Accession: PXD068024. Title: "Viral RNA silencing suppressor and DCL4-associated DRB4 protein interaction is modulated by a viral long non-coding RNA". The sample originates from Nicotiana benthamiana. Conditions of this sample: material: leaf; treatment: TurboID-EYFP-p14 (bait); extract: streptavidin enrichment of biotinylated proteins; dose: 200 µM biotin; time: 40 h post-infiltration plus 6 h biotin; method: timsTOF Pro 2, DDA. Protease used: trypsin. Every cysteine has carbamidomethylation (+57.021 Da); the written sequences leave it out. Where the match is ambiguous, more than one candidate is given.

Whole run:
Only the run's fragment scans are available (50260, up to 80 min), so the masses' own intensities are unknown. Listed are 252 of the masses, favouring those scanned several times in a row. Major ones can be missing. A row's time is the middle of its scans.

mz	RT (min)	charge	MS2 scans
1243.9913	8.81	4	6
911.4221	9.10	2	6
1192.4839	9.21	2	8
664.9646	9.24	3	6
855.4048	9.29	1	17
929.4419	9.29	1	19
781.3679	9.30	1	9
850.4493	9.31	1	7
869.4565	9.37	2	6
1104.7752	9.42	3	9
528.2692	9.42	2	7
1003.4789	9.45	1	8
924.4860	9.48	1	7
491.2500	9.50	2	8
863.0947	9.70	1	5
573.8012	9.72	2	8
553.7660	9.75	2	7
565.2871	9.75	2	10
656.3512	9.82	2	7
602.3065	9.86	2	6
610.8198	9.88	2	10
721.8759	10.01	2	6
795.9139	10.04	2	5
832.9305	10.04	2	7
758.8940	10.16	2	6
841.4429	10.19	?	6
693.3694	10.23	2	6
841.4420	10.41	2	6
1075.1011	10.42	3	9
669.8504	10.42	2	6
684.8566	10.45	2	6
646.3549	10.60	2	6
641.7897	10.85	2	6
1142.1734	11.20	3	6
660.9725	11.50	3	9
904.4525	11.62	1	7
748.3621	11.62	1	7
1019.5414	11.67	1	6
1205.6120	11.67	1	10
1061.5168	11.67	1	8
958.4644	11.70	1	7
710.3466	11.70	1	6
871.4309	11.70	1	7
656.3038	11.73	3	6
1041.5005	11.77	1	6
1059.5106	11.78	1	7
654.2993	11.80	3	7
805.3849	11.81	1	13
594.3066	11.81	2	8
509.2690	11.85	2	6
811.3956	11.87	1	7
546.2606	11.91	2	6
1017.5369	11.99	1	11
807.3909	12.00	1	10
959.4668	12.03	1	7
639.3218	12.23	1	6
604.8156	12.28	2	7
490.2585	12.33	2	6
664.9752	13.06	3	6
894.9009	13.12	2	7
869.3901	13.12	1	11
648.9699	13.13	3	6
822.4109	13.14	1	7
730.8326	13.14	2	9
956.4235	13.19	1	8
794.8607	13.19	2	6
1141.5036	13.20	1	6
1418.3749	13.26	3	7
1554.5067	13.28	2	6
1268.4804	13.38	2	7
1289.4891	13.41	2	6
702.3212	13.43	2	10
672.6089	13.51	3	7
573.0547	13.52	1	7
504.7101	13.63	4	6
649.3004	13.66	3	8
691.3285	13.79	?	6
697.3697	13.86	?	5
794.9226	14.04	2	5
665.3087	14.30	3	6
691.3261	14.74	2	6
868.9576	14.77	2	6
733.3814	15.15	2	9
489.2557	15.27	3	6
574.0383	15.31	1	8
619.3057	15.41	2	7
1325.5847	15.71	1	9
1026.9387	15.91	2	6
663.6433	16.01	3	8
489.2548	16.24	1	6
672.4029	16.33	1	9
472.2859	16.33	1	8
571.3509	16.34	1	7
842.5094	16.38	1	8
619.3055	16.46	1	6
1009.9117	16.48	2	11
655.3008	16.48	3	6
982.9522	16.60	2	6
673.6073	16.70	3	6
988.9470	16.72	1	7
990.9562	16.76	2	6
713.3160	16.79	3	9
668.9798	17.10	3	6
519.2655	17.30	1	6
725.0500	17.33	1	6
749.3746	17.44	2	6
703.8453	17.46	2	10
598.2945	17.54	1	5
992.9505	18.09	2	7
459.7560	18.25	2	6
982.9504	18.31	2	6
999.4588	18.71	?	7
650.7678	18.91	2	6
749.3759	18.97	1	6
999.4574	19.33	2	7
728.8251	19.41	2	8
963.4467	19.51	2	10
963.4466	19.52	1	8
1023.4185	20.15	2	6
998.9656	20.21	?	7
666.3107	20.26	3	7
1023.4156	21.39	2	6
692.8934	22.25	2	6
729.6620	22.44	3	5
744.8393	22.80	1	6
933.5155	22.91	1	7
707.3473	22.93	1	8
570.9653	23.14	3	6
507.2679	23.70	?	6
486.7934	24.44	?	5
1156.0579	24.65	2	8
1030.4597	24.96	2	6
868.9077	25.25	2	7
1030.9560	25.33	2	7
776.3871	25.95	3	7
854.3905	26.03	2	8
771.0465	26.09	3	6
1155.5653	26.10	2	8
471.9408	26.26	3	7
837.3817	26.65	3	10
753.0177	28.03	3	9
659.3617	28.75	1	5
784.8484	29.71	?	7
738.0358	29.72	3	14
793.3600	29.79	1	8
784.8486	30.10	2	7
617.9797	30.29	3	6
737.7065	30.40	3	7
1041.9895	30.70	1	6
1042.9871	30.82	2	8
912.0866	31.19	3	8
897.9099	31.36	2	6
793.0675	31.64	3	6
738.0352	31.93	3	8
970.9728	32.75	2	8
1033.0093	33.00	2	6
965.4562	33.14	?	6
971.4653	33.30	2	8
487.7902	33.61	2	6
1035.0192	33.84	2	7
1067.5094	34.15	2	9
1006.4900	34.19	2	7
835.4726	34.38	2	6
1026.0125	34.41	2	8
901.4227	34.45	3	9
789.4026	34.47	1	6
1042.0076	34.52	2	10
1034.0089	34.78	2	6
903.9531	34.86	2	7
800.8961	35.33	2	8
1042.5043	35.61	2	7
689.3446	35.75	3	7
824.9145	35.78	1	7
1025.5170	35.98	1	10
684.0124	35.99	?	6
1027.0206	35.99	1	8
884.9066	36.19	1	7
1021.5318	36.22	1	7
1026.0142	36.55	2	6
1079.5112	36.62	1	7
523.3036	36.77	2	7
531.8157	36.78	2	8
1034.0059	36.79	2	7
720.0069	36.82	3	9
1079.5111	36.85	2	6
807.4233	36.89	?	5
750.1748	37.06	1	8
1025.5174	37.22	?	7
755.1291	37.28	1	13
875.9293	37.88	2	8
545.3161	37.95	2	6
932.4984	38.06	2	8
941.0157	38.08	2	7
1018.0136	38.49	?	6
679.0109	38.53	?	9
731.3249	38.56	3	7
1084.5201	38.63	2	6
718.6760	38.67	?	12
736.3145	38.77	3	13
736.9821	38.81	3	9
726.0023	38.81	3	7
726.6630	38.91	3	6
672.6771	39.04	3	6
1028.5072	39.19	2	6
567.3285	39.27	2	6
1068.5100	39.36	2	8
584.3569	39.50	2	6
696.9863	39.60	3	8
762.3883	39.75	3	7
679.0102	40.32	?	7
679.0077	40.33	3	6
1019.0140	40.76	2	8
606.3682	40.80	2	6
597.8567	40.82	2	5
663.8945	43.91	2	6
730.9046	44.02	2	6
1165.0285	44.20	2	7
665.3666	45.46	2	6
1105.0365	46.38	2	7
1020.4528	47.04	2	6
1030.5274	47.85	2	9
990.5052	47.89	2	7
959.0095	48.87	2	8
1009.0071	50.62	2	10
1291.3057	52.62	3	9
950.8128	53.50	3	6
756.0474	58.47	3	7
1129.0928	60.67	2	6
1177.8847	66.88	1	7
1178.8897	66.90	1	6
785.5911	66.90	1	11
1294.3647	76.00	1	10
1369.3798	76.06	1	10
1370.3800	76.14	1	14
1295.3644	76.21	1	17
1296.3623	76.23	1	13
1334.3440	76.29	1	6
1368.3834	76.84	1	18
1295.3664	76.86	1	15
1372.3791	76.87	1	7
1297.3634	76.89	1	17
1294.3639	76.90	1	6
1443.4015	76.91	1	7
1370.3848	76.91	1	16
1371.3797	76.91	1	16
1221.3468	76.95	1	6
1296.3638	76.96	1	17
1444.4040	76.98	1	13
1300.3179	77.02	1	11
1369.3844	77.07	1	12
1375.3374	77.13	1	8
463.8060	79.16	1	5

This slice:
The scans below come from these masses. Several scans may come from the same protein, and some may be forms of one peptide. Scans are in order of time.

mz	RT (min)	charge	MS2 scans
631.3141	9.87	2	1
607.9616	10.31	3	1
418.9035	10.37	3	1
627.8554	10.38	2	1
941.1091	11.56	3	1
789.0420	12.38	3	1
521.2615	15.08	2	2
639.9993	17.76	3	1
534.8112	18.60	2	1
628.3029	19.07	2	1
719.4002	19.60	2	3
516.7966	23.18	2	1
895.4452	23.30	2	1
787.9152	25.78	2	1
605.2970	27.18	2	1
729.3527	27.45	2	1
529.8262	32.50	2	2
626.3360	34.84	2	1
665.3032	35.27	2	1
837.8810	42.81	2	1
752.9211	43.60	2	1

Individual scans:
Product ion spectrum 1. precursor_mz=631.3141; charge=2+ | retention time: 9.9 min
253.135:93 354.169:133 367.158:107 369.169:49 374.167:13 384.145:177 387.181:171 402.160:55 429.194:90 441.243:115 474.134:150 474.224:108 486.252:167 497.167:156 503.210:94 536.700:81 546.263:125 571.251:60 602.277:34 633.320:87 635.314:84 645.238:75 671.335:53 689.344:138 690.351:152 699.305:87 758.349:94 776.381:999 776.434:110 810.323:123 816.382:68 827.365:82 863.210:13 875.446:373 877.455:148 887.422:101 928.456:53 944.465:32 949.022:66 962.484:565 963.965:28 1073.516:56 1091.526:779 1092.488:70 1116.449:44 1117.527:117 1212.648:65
Likeliest peptide: AVESVSENAEVK - 0.99
Peak identities: 776.381: y7 | 1091.526: y10 | 962.484: y9 | 875.446: y8 | 387.181: b4 | 486.252: b5 | 689.344: y6 | 546.263: y10++ | 887.422: b9 | 816.382: b8 | 1073.516: y10-H2O | 402.160: internal SENA | 671.335: y6-H2O | 944.465: y9-H2O

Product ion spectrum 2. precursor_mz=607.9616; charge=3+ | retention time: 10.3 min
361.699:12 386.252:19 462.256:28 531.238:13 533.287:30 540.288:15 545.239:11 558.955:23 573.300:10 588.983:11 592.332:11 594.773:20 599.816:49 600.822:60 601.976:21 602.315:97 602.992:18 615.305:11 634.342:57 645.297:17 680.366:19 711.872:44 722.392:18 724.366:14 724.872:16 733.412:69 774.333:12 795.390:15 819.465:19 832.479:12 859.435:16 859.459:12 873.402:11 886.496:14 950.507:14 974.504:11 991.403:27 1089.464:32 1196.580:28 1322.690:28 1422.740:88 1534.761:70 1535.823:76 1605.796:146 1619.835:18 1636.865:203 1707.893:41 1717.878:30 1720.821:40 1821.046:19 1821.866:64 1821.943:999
Likeliest peptide: TDASGEKEGDVVTASEVK - 0.99
Peak identities: 1605.796: y16 | 1534.761: y15 | 733.412: y7 | 1821.866: parent | 634.342: y6 | 1720.821: y17 | 1089.464: b11 | 462.256: y4 | 594.773: b12++ | 645.297: b13++ | 724.872: y14++ isotope | 724.366: y14++ | 832.479: y8 | 545.239: b11++

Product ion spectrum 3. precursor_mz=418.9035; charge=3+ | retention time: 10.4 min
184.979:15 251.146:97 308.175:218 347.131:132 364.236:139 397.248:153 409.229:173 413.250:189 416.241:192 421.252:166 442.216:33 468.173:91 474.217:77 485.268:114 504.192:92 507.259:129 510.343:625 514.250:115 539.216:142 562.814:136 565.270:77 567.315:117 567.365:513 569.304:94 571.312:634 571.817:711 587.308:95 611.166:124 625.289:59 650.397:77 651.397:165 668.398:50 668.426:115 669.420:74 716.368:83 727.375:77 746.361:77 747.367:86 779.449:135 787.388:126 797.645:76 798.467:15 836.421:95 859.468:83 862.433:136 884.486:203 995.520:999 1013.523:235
Likeliest peptide: LKESETGLHLK - 0.99
Peak identities: 995.520: b9 | 571.817: y10++ isotope | 571.312: y10++ | 510.343: y4 | 567.365: y5 | 1013.523: y9 | 884.486: y8 | 397.248: y3 | 364.236: internal LHL | 779.449: y7-H2O | 507.259: y9++ | 587.308: b5 | 569.304: b5-H2O | 474.217: internal KESE | 650.397: y6-H2O | 727.375: b7-H2O | 668.398: y6

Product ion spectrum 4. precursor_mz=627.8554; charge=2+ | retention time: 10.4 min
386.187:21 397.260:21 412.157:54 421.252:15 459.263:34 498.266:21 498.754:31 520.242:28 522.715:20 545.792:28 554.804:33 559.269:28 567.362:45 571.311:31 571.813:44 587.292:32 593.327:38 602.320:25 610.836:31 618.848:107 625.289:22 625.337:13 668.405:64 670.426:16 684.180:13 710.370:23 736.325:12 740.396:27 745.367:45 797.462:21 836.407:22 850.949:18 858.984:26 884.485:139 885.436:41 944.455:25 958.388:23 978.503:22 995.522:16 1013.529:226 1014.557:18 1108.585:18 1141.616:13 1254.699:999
Same neutral mass as scan 3, at another charge and at about the same time. Recurring here: scan 3's b9, y5, y6, y8, y9 and y10++.
Likeliest peptide: LKESETGLHLK - 0.99
Peak identities: 1254.699: parent | 1013.529: y9 | 884.485: y8 | 618.848: parent-H2O++ | 668.405: y6 | 745.367: b7 | 567.362: y5 | 571.813: y10++ isotope | 554.804: b10++ | 587.292: b5 | 571.311: y10++ | 498.754: y9-NH3++ | 545.792: b10-H2O++ | 978.503: b9-NH3 | 797.462: y7 | 397.260: y3 | 498.266: b9++ | 1108.585: b10 | 995.522: b9 | 1141.616: y10

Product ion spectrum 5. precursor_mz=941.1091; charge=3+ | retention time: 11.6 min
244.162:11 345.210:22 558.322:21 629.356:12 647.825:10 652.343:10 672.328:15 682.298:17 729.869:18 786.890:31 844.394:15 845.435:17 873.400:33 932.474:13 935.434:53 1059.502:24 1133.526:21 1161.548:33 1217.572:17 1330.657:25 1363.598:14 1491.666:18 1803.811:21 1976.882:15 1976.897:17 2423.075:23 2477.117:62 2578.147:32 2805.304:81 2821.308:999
Likeliest peptide: NKGVDSANSSVTGIQNDDSSTDANVTPK - 0.99
Peak identities: 2821.308: parent | 2477.117: b25 | 935.434: parent-NH3+++ | 873.400: b9 | 2578.147: b26 | 786.890: b16++ | 1330.657: b14 | 1059.502: b11 | 2423.075: y24 | 345.210: y3 | 558.322: y5 | 1491.666: y14 | 729.869: b15++ | 1217.572: b13 | 845.435: y8 | 682.298: y13++ | 844.394: b17++ | 1976.882: b20 | 672.328: b7 | 1363.598: y13 | 932.474: y9 | 629.356: y6 | 244.162: y2

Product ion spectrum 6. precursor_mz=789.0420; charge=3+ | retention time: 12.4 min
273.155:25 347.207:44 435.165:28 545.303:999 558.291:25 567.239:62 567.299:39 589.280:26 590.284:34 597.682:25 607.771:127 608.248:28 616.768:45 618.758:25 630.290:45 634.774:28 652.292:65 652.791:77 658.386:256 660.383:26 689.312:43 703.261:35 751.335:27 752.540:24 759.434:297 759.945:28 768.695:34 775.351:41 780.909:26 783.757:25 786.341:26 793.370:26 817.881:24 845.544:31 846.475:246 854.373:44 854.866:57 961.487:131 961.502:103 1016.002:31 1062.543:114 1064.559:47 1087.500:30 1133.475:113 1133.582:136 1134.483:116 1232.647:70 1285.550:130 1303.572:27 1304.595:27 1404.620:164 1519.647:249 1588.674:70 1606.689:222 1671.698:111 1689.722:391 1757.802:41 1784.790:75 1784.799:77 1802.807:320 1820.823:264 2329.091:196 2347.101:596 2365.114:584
Likeliest peptide: DNSSEQNKETVATDSTLPTTAR - 0.90
Peak identities: 545.303: y5 | 2365.114: parent | 1689.722: b16-H2O | 1802.807: b17-H2O | 759.434: y7 | 1820.823: b17 | 658.386: y6 | 1519.647: b14 | 846.475: y8 | 1606.689: b15 | 1404.620: b13 | 1133.582: y11 | 1285.550: b12-H2O | 607.771: b11-H2O++ | 1134.483: b10 isotope | 1062.543: y10 | 1133.475: b10 | 961.502: y9 | 652.791: b12++ isotope | 1232.647: y12 | 1588.674: b15-H2O | 652.292: b12++ | 567.239: b10++ | 616.768: b11++ | 347.207: y3 | 854.373: b16++ | 567.299: y11++ | 1016.002: y19-H2O++ | 1087.500: b21-NH3++ | 608.248: b11-NH3++ | 1303.572: b12 | 751.335: b14-H2O++ | 273.155: y5++ | 558.291: y11-H2O++

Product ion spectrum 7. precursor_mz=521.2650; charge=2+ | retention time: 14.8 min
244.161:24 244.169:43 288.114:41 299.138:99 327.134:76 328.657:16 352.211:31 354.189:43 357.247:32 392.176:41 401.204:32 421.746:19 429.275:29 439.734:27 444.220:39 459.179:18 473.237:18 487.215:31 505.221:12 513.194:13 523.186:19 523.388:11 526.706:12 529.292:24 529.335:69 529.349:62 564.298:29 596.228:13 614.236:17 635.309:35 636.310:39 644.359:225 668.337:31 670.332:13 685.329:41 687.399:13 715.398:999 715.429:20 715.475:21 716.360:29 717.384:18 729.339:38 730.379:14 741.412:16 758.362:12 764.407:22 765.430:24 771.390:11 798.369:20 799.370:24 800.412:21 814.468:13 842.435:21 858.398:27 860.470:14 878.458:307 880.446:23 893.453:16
Likeliest peptide: YYADTALPK - 0.99
Peak identities: 715.398: y7 | 878.458: y8 | 644.359: y6 | 299.138: a2 | 327.134: b2 | 529.335: y5 | 244.169: y2 | 401.204: internal DTAL | 357.247: y3 | 439.734: y8++ | 798.369: b7 | 614.236: b5 | 513.194: b4 | 596.228: b5-H2O

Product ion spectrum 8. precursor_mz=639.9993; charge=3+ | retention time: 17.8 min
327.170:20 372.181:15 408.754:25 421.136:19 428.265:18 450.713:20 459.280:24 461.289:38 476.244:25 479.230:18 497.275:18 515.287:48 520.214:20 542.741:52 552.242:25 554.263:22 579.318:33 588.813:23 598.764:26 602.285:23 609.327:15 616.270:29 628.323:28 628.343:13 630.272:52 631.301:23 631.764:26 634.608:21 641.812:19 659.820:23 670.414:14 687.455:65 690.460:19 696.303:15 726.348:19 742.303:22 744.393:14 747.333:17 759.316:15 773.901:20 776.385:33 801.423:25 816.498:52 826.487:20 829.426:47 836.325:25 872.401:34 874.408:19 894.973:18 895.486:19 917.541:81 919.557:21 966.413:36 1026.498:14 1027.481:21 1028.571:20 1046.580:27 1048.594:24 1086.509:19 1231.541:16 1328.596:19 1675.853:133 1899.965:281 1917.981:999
Likeliest peptide: ELEKQDEETEILWKK - 0.99
Peak identities: 1917.981: parent | 1675.853: y13 | 917.541: y7 | 687.455: y5 | 542.741: b9-H2O++ | 816.498: y6 | 515.287: y8-NH3++ | 829.426: y13-H2O++ | 461.289: y3 | 872.401: b7 | 579.318: y9-H2O++ | 616.270: b10++ | 628.323: b5 | 1046.580: y8 | 408.754: y6++ | 459.280: y7++ | 1028.571: y8-H2O | 773.901: y12++ | 428.265: internal LWK | 894.973: y14++ | 1231.541: b10 | 372.181: b3

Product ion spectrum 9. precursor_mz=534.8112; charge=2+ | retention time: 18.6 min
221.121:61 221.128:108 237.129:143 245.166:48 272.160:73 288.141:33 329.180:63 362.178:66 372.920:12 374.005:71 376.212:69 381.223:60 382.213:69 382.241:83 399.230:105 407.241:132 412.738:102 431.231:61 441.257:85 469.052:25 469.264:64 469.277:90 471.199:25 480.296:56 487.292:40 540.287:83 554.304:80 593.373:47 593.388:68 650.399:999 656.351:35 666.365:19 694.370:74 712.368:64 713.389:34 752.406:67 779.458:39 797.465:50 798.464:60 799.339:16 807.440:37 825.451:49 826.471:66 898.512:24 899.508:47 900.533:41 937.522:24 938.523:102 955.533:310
Likeliest peptide: IGTFGIVHPK - 0.99
Peak identities: 650.399: y6 | 955.533: y9 | 407.241: internal GIVH | 399.230: y7++ | 272.160: b3 | 469.264: y9-H2O++ | 381.223: y3 | 480.296: y4 | 797.465: y7 | 825.451: b8 | 593.373: y5 | 807.440: b8-H2O | 898.512: y8 | 937.522: y9-H2O

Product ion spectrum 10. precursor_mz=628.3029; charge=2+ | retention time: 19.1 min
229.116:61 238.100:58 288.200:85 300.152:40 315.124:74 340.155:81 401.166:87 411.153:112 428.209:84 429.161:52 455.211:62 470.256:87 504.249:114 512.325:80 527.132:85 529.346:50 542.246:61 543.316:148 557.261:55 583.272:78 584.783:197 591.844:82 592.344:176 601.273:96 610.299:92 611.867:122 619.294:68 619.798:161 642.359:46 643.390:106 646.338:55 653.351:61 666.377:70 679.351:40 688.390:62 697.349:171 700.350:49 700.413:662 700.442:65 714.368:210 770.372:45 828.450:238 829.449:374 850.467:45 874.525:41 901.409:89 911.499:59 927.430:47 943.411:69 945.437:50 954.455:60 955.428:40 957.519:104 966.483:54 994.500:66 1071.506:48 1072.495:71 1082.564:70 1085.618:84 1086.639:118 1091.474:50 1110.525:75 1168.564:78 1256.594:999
Likeliest peptide: SPDELIDMAHK - 0.99
Peak identities: 714.368: y6 | 584.783: y10++ | 619.798: parent-NH3++ | 411.153: b4-H2O | 601.273: y5 | 901.409: b8 | 401.166: a4 | 583.272: y5-H2O | 1168.564: y10 | 619.294: parent-H2O++ | 542.246: b5 | 429.161: b4 | 1091.474: b10-H2O | 1071.506: y9 | 770.372: b7

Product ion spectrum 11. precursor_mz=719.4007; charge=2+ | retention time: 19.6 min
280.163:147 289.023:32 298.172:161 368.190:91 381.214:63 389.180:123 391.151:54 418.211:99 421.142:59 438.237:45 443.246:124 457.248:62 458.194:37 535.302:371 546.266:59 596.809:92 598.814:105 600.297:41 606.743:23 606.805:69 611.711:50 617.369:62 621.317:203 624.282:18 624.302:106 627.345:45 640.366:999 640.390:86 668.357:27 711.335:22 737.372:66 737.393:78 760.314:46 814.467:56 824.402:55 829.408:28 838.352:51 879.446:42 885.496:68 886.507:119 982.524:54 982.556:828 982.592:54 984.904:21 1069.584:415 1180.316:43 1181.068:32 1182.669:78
Likeliest peptide: SAPISPAPTEQIVK - 0.90
Peak identities: 640.366: y12++ | 982.556: y9 | 1069.584: y10 | 535.302: y10++ | 624.302: internal PAPTEQ | 1182.669: y11 | 885.496: y8 | 814.467: y7 | 438.237: b5-H2O | 668.357: internal PTEQIV

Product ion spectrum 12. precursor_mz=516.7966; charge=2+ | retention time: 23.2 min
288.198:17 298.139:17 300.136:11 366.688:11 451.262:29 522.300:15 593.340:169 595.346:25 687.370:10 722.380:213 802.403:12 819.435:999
Likeliest peptide: VLPEAAYLR at M+1 - 0.99
Peak identities: 819.435: y7 | 722.380: y6 | 593.340: y5 | 451.262: y3 | 298.139: internal PEA | 288.198: y2 | 522.300: y4 | 802.403: y7-NH3

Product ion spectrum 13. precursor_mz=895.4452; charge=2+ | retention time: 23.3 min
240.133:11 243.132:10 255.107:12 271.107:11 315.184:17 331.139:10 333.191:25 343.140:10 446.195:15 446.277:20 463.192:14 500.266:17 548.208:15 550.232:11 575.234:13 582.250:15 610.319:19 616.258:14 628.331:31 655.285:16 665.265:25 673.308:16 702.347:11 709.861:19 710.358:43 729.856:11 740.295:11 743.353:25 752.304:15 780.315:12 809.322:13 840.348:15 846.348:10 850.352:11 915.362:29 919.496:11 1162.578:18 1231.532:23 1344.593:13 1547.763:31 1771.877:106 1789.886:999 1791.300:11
Relative to scan 8, the neutral mass is about 128.10 Da lighter. The peaks in common include that scan's b5, b10 and b10++. Shifted by that mass, divided by the ion's charge: scan 8's y3 to 333.191 (y2 here), y12++ to 709.861 (y11++ here), y13 to 1547.763 (y12 here).
Likeliest peptide: ELEKQDEETEILWK - 0.90
Peak identities: 1789.886: parent | 628.331: b5 | 1547.763: y12 | 333.191: y2 | 743.353: b6 | 1231.532: b10 | 446.277: y3 | 709.861: y11++ | 610.319: b5-H2O | 1162.578: y9 | 500.266: b4 | 616.258: b10++ | 1344.593: b11 | 243.132: b2

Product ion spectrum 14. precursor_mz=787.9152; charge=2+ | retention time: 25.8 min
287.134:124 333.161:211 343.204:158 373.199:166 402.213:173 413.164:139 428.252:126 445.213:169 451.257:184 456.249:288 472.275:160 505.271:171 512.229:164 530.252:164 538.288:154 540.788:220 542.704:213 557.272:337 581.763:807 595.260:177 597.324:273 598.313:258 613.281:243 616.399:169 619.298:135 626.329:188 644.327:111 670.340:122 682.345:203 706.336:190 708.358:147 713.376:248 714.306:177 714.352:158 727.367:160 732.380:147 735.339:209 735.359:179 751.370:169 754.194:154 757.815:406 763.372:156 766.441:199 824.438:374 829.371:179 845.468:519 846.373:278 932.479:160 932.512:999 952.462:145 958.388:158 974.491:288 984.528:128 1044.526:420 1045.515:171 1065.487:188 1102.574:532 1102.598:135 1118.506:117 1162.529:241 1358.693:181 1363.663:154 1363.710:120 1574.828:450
Likeliest peptide: IVEDSVSLINDATAK - 0.90
Peak identities: 932.512: y9 | 845.468: y8 | 1574.828: parent | 505.271: y5 | 373.199: y4-NH3 | 732.380: y7 | 619.298: y6

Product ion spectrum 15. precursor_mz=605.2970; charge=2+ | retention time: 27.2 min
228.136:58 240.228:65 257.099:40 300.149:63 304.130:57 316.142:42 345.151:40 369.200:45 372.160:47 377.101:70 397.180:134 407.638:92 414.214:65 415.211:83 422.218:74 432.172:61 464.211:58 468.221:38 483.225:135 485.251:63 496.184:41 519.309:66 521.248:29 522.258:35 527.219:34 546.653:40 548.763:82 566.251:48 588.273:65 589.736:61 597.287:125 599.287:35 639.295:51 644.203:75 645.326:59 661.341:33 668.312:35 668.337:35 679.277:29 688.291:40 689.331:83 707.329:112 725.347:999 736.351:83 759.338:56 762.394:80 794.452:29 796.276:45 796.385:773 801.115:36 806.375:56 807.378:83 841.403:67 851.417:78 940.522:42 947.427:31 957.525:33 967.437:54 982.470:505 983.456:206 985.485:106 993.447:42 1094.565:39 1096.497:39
Likeliest peptide: LNWAGFSTGEK - 0.99
Peak identities: 725.347: y7 | 796.385: y8 | 982.470: y9 | 483.225: y9-NH3++ | 397.180: b3-NH3 | 707.329: y7-H2O | 689.331: b6 | 548.763: y10++ | 414.214: b3 | 485.251: b4 | 228.136: b2 | 759.338: b7-NH3 | 1096.497: y10 | 468.221: b4-NH3 | 668.337: y6 | 521.248: y5

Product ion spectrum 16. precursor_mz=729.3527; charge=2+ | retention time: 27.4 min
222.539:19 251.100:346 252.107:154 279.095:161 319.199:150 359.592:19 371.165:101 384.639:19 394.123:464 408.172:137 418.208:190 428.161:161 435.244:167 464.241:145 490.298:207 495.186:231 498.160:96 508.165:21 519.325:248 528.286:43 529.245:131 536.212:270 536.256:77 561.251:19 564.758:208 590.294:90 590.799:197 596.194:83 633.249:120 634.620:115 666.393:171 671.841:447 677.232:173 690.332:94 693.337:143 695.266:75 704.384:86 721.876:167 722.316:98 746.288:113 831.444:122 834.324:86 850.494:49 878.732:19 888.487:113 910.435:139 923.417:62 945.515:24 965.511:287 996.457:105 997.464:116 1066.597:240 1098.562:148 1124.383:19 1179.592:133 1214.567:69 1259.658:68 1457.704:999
Likeliest peptide: DYDVDSPFPFKK - 0.99
Peak identities: 394.123: b3 | 671.841: y11++ | 251.100: a2 | 965.511: y8 | 519.325: y4 | 677.232: b6-H2O | 666.393: y5 | 279.095: b2 | 1179.592: y10 | 590.294: y10++ | 850.494: y7

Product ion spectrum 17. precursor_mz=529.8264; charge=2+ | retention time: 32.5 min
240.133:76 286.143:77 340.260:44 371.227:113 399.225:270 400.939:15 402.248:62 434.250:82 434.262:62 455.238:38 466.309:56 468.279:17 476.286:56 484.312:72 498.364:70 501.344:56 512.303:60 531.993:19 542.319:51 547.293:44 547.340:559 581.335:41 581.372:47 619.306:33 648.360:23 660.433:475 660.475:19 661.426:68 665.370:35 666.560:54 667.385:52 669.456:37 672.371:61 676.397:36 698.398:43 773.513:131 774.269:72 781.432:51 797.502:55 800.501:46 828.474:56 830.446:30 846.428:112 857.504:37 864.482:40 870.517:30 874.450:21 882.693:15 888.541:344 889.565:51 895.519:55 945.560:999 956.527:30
Likeliest peptide: IGDLLISVTK - 0.99
Peak identities: 945.560: y9 | 547.340: y5 | 660.433: y6 | 888.541: y8 | 399.225: b4 | 773.513: y7 | 371.227: a4 | 286.143: b3 | 484.312: a5 | 434.262: y4 | 512.303: b5 | 340.260: internal LLI | 870.517: y8-H2O

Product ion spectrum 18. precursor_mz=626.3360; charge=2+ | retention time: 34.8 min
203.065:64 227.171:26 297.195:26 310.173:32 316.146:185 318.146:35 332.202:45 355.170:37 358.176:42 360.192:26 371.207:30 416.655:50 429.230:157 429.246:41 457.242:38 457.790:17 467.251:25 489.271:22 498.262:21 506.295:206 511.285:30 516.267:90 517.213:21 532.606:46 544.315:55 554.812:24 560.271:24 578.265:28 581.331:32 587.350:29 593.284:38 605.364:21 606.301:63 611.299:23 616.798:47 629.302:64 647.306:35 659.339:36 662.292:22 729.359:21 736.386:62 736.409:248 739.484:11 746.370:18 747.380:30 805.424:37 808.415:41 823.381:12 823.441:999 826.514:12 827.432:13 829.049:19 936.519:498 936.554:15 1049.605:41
Likeliest peptide: SDIISMVPVYK - 0.99
Peak identities: 823.441: y7 | 936.519: y8 | 736.409: y6 | 506.295: y4 | 316.146: b3 | 429.230: b4 | 516.267: b5 | 203.065: b2 | 629.302: b6-H2O | 1049.605: y9 | 805.424: y7-H2O | 318.146: internal SMV | 647.306: b6 | 310.173: y2 | 360.192: y6-NH3++ | 489.271: y4-NH3 | 498.262: b5-H2O | 605.364: y5 | 746.370: b7

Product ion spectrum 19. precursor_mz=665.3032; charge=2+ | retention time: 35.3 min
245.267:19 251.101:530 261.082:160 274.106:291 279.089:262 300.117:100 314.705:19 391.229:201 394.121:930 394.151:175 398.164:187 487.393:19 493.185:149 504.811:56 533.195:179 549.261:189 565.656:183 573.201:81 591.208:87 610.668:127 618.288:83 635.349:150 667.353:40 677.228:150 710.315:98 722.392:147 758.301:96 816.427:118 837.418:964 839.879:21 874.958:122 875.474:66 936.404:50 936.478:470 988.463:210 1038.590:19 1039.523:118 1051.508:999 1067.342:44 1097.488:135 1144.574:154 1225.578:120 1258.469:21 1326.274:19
Relative to scan 16, this peptide measures about 128.10 Da lighter. Shared peaks include scan 16's b3. Shifted by that mass: that scan's y4 to 391.229 (y3 here), y7 to 722.392 (y6 here), y8 to 837.418 (y7 here), y10 to 1051.508 (y9 here).
Likeliest peptide: DYDVDSPFPFK - 0.99
Peak identities: 1051.508: y9 | 837.418: y7 | 394.121: b3 | 251.101: a2 | 936.478: y8 | 391.229: y3 | 261.082: b2-H2O | 635.349: y5 | 677.228: b6-H2O | 493.185: b4 | 722.392: y6 | 300.117: internal DSP

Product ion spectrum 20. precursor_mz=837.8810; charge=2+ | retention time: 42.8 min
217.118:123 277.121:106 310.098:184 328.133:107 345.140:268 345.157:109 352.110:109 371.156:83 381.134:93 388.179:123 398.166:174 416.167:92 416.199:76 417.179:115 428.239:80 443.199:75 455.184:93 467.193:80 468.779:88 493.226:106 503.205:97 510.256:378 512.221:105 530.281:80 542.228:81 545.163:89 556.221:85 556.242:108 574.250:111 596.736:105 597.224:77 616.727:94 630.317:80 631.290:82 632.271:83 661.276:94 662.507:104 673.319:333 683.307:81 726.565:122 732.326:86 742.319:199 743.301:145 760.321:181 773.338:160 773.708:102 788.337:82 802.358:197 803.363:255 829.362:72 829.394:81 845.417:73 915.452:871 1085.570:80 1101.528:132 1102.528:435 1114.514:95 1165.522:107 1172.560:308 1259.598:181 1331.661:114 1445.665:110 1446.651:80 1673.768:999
Likeliest peptide: no peptide assigned

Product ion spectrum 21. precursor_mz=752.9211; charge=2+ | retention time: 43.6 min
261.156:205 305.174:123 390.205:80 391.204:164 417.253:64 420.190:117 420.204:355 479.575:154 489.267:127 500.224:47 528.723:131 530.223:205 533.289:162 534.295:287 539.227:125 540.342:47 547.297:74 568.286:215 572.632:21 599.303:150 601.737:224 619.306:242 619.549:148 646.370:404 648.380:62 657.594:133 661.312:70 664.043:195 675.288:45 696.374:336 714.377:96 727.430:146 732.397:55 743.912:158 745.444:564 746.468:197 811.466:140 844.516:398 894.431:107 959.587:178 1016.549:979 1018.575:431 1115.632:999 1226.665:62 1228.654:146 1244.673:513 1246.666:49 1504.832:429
Likeliest peptide: IFEVGDVVLLDGTK - 0.99
Peak identities: 1115.632: y11 | 1016.549: y10 | 745.444: y7 | 1244.673: y12 | 646.370: y6 | 844.516: y8 | 420.204: y4 | 696.374: y13++ | 261.156: b2 | 533.289: y5 | 743.912: parent-H2O++ | 727.430: y7-H2O | 489.267: b4 | 305.174: y3 | 390.205: b3 | 661.312: b6 | 1226.665: y12-H2O

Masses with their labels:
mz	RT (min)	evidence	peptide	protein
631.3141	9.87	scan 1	AVESVSENAEVK	phenylalanine--tRNA ligase (A0A1U7X5N2)
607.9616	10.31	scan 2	TDASGEKEGDVVTASEVK	Protein TSS isoform X1 (A0A1S3YJJ8)
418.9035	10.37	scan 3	LKESETGLHLK	Protein TSS isoform X1 (A0A1S3YJJ8)
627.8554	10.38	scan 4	LKESETGLHLK	Protein TSS isoform X1 (A0A1S3YJJ8)
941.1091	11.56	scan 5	NKGVDSANSSVTGIQNDDSSTDANVTPK	a variant or close relative of Protein TSS isoform X1 (A0A1S3YJJ8)
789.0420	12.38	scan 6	DNSSEQNKETVATDSTLPTTAR	Protein TSS isoform X1 (A0A1S3YJJ8)
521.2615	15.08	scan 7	YYADTALPK	Protein TSS isoform X1 (A0A1S3YJJ8)
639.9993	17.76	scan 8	ELEKQDEETEILWKK	Protein TSS isoform X1 (A0A1S3YJJ8)
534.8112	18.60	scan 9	IGTFGIVHPK	phenylalanine--tRNA ligase (A0A1U7X5N2)
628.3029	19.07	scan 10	SPDELIDMAHK	Protein TSS isoform X1 (A0A1S3YJJ8)
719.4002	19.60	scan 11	SAPISPAPTEQIVK	a variant or close relative of Protein TSS isoform X1 (A0A1S3YJJ8)
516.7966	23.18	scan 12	VLPEAAYLR at M+1	Protein TSS isoform X1 (A0A1S3YJJ8)
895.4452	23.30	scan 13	ELEKQDEETEILWK	Protein TSS isoform X1 (A0A1S3YJJ8)
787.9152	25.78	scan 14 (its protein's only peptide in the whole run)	IVEDSVSLINDATAK	U11/U12 small nuclear ribonucleoprotein 65 kDa protein isoform X1 (A0A1U7XMK5) (rests on one peptide)
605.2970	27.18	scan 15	LNWAGFSTGEK	Polyadenylate-binding protein RBP47 isoform X2 (A0A1U7XYB5)
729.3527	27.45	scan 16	DYDVDSPFPFKK	Protein TSS isoform X1 (A0A1S3YJJ8)
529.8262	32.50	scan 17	IGDLLISVTK	Protein TSS isoform X1 (A0A1S3YJJ8)
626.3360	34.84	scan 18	SDIISMVPVYK	Protein TSS isoform X1 (A0A1S3YJJ8)
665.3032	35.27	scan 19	DYDVDSPFPFK	Protein TSS isoform X1 (A0A1S3YJJ8)
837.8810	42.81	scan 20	not assigned	-
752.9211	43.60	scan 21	IFEVGDVVLLDGTK	phenylalanine--tRNA ligase (A0A1U7X5N2)

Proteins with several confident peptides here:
- Scans 1, 9 and 21: 3 peptides of phenylalanine--tRNA ligase (LOC104230973, A0A1U7X5N2, Nicotiana sylvestris). These scans cover residues 340-351, 475-488 and 561-570 of its 592 residues.
- Scans 2, 3, 4, 5, 6, 7, 8, 10, 11, 12, 13, 16, 17, 18 and 19: 14 peptides of Protein TSS isoform X1 (LOC107776855, A0A1S3YJJ8, Nicotiana tabacum) or of its close relatives.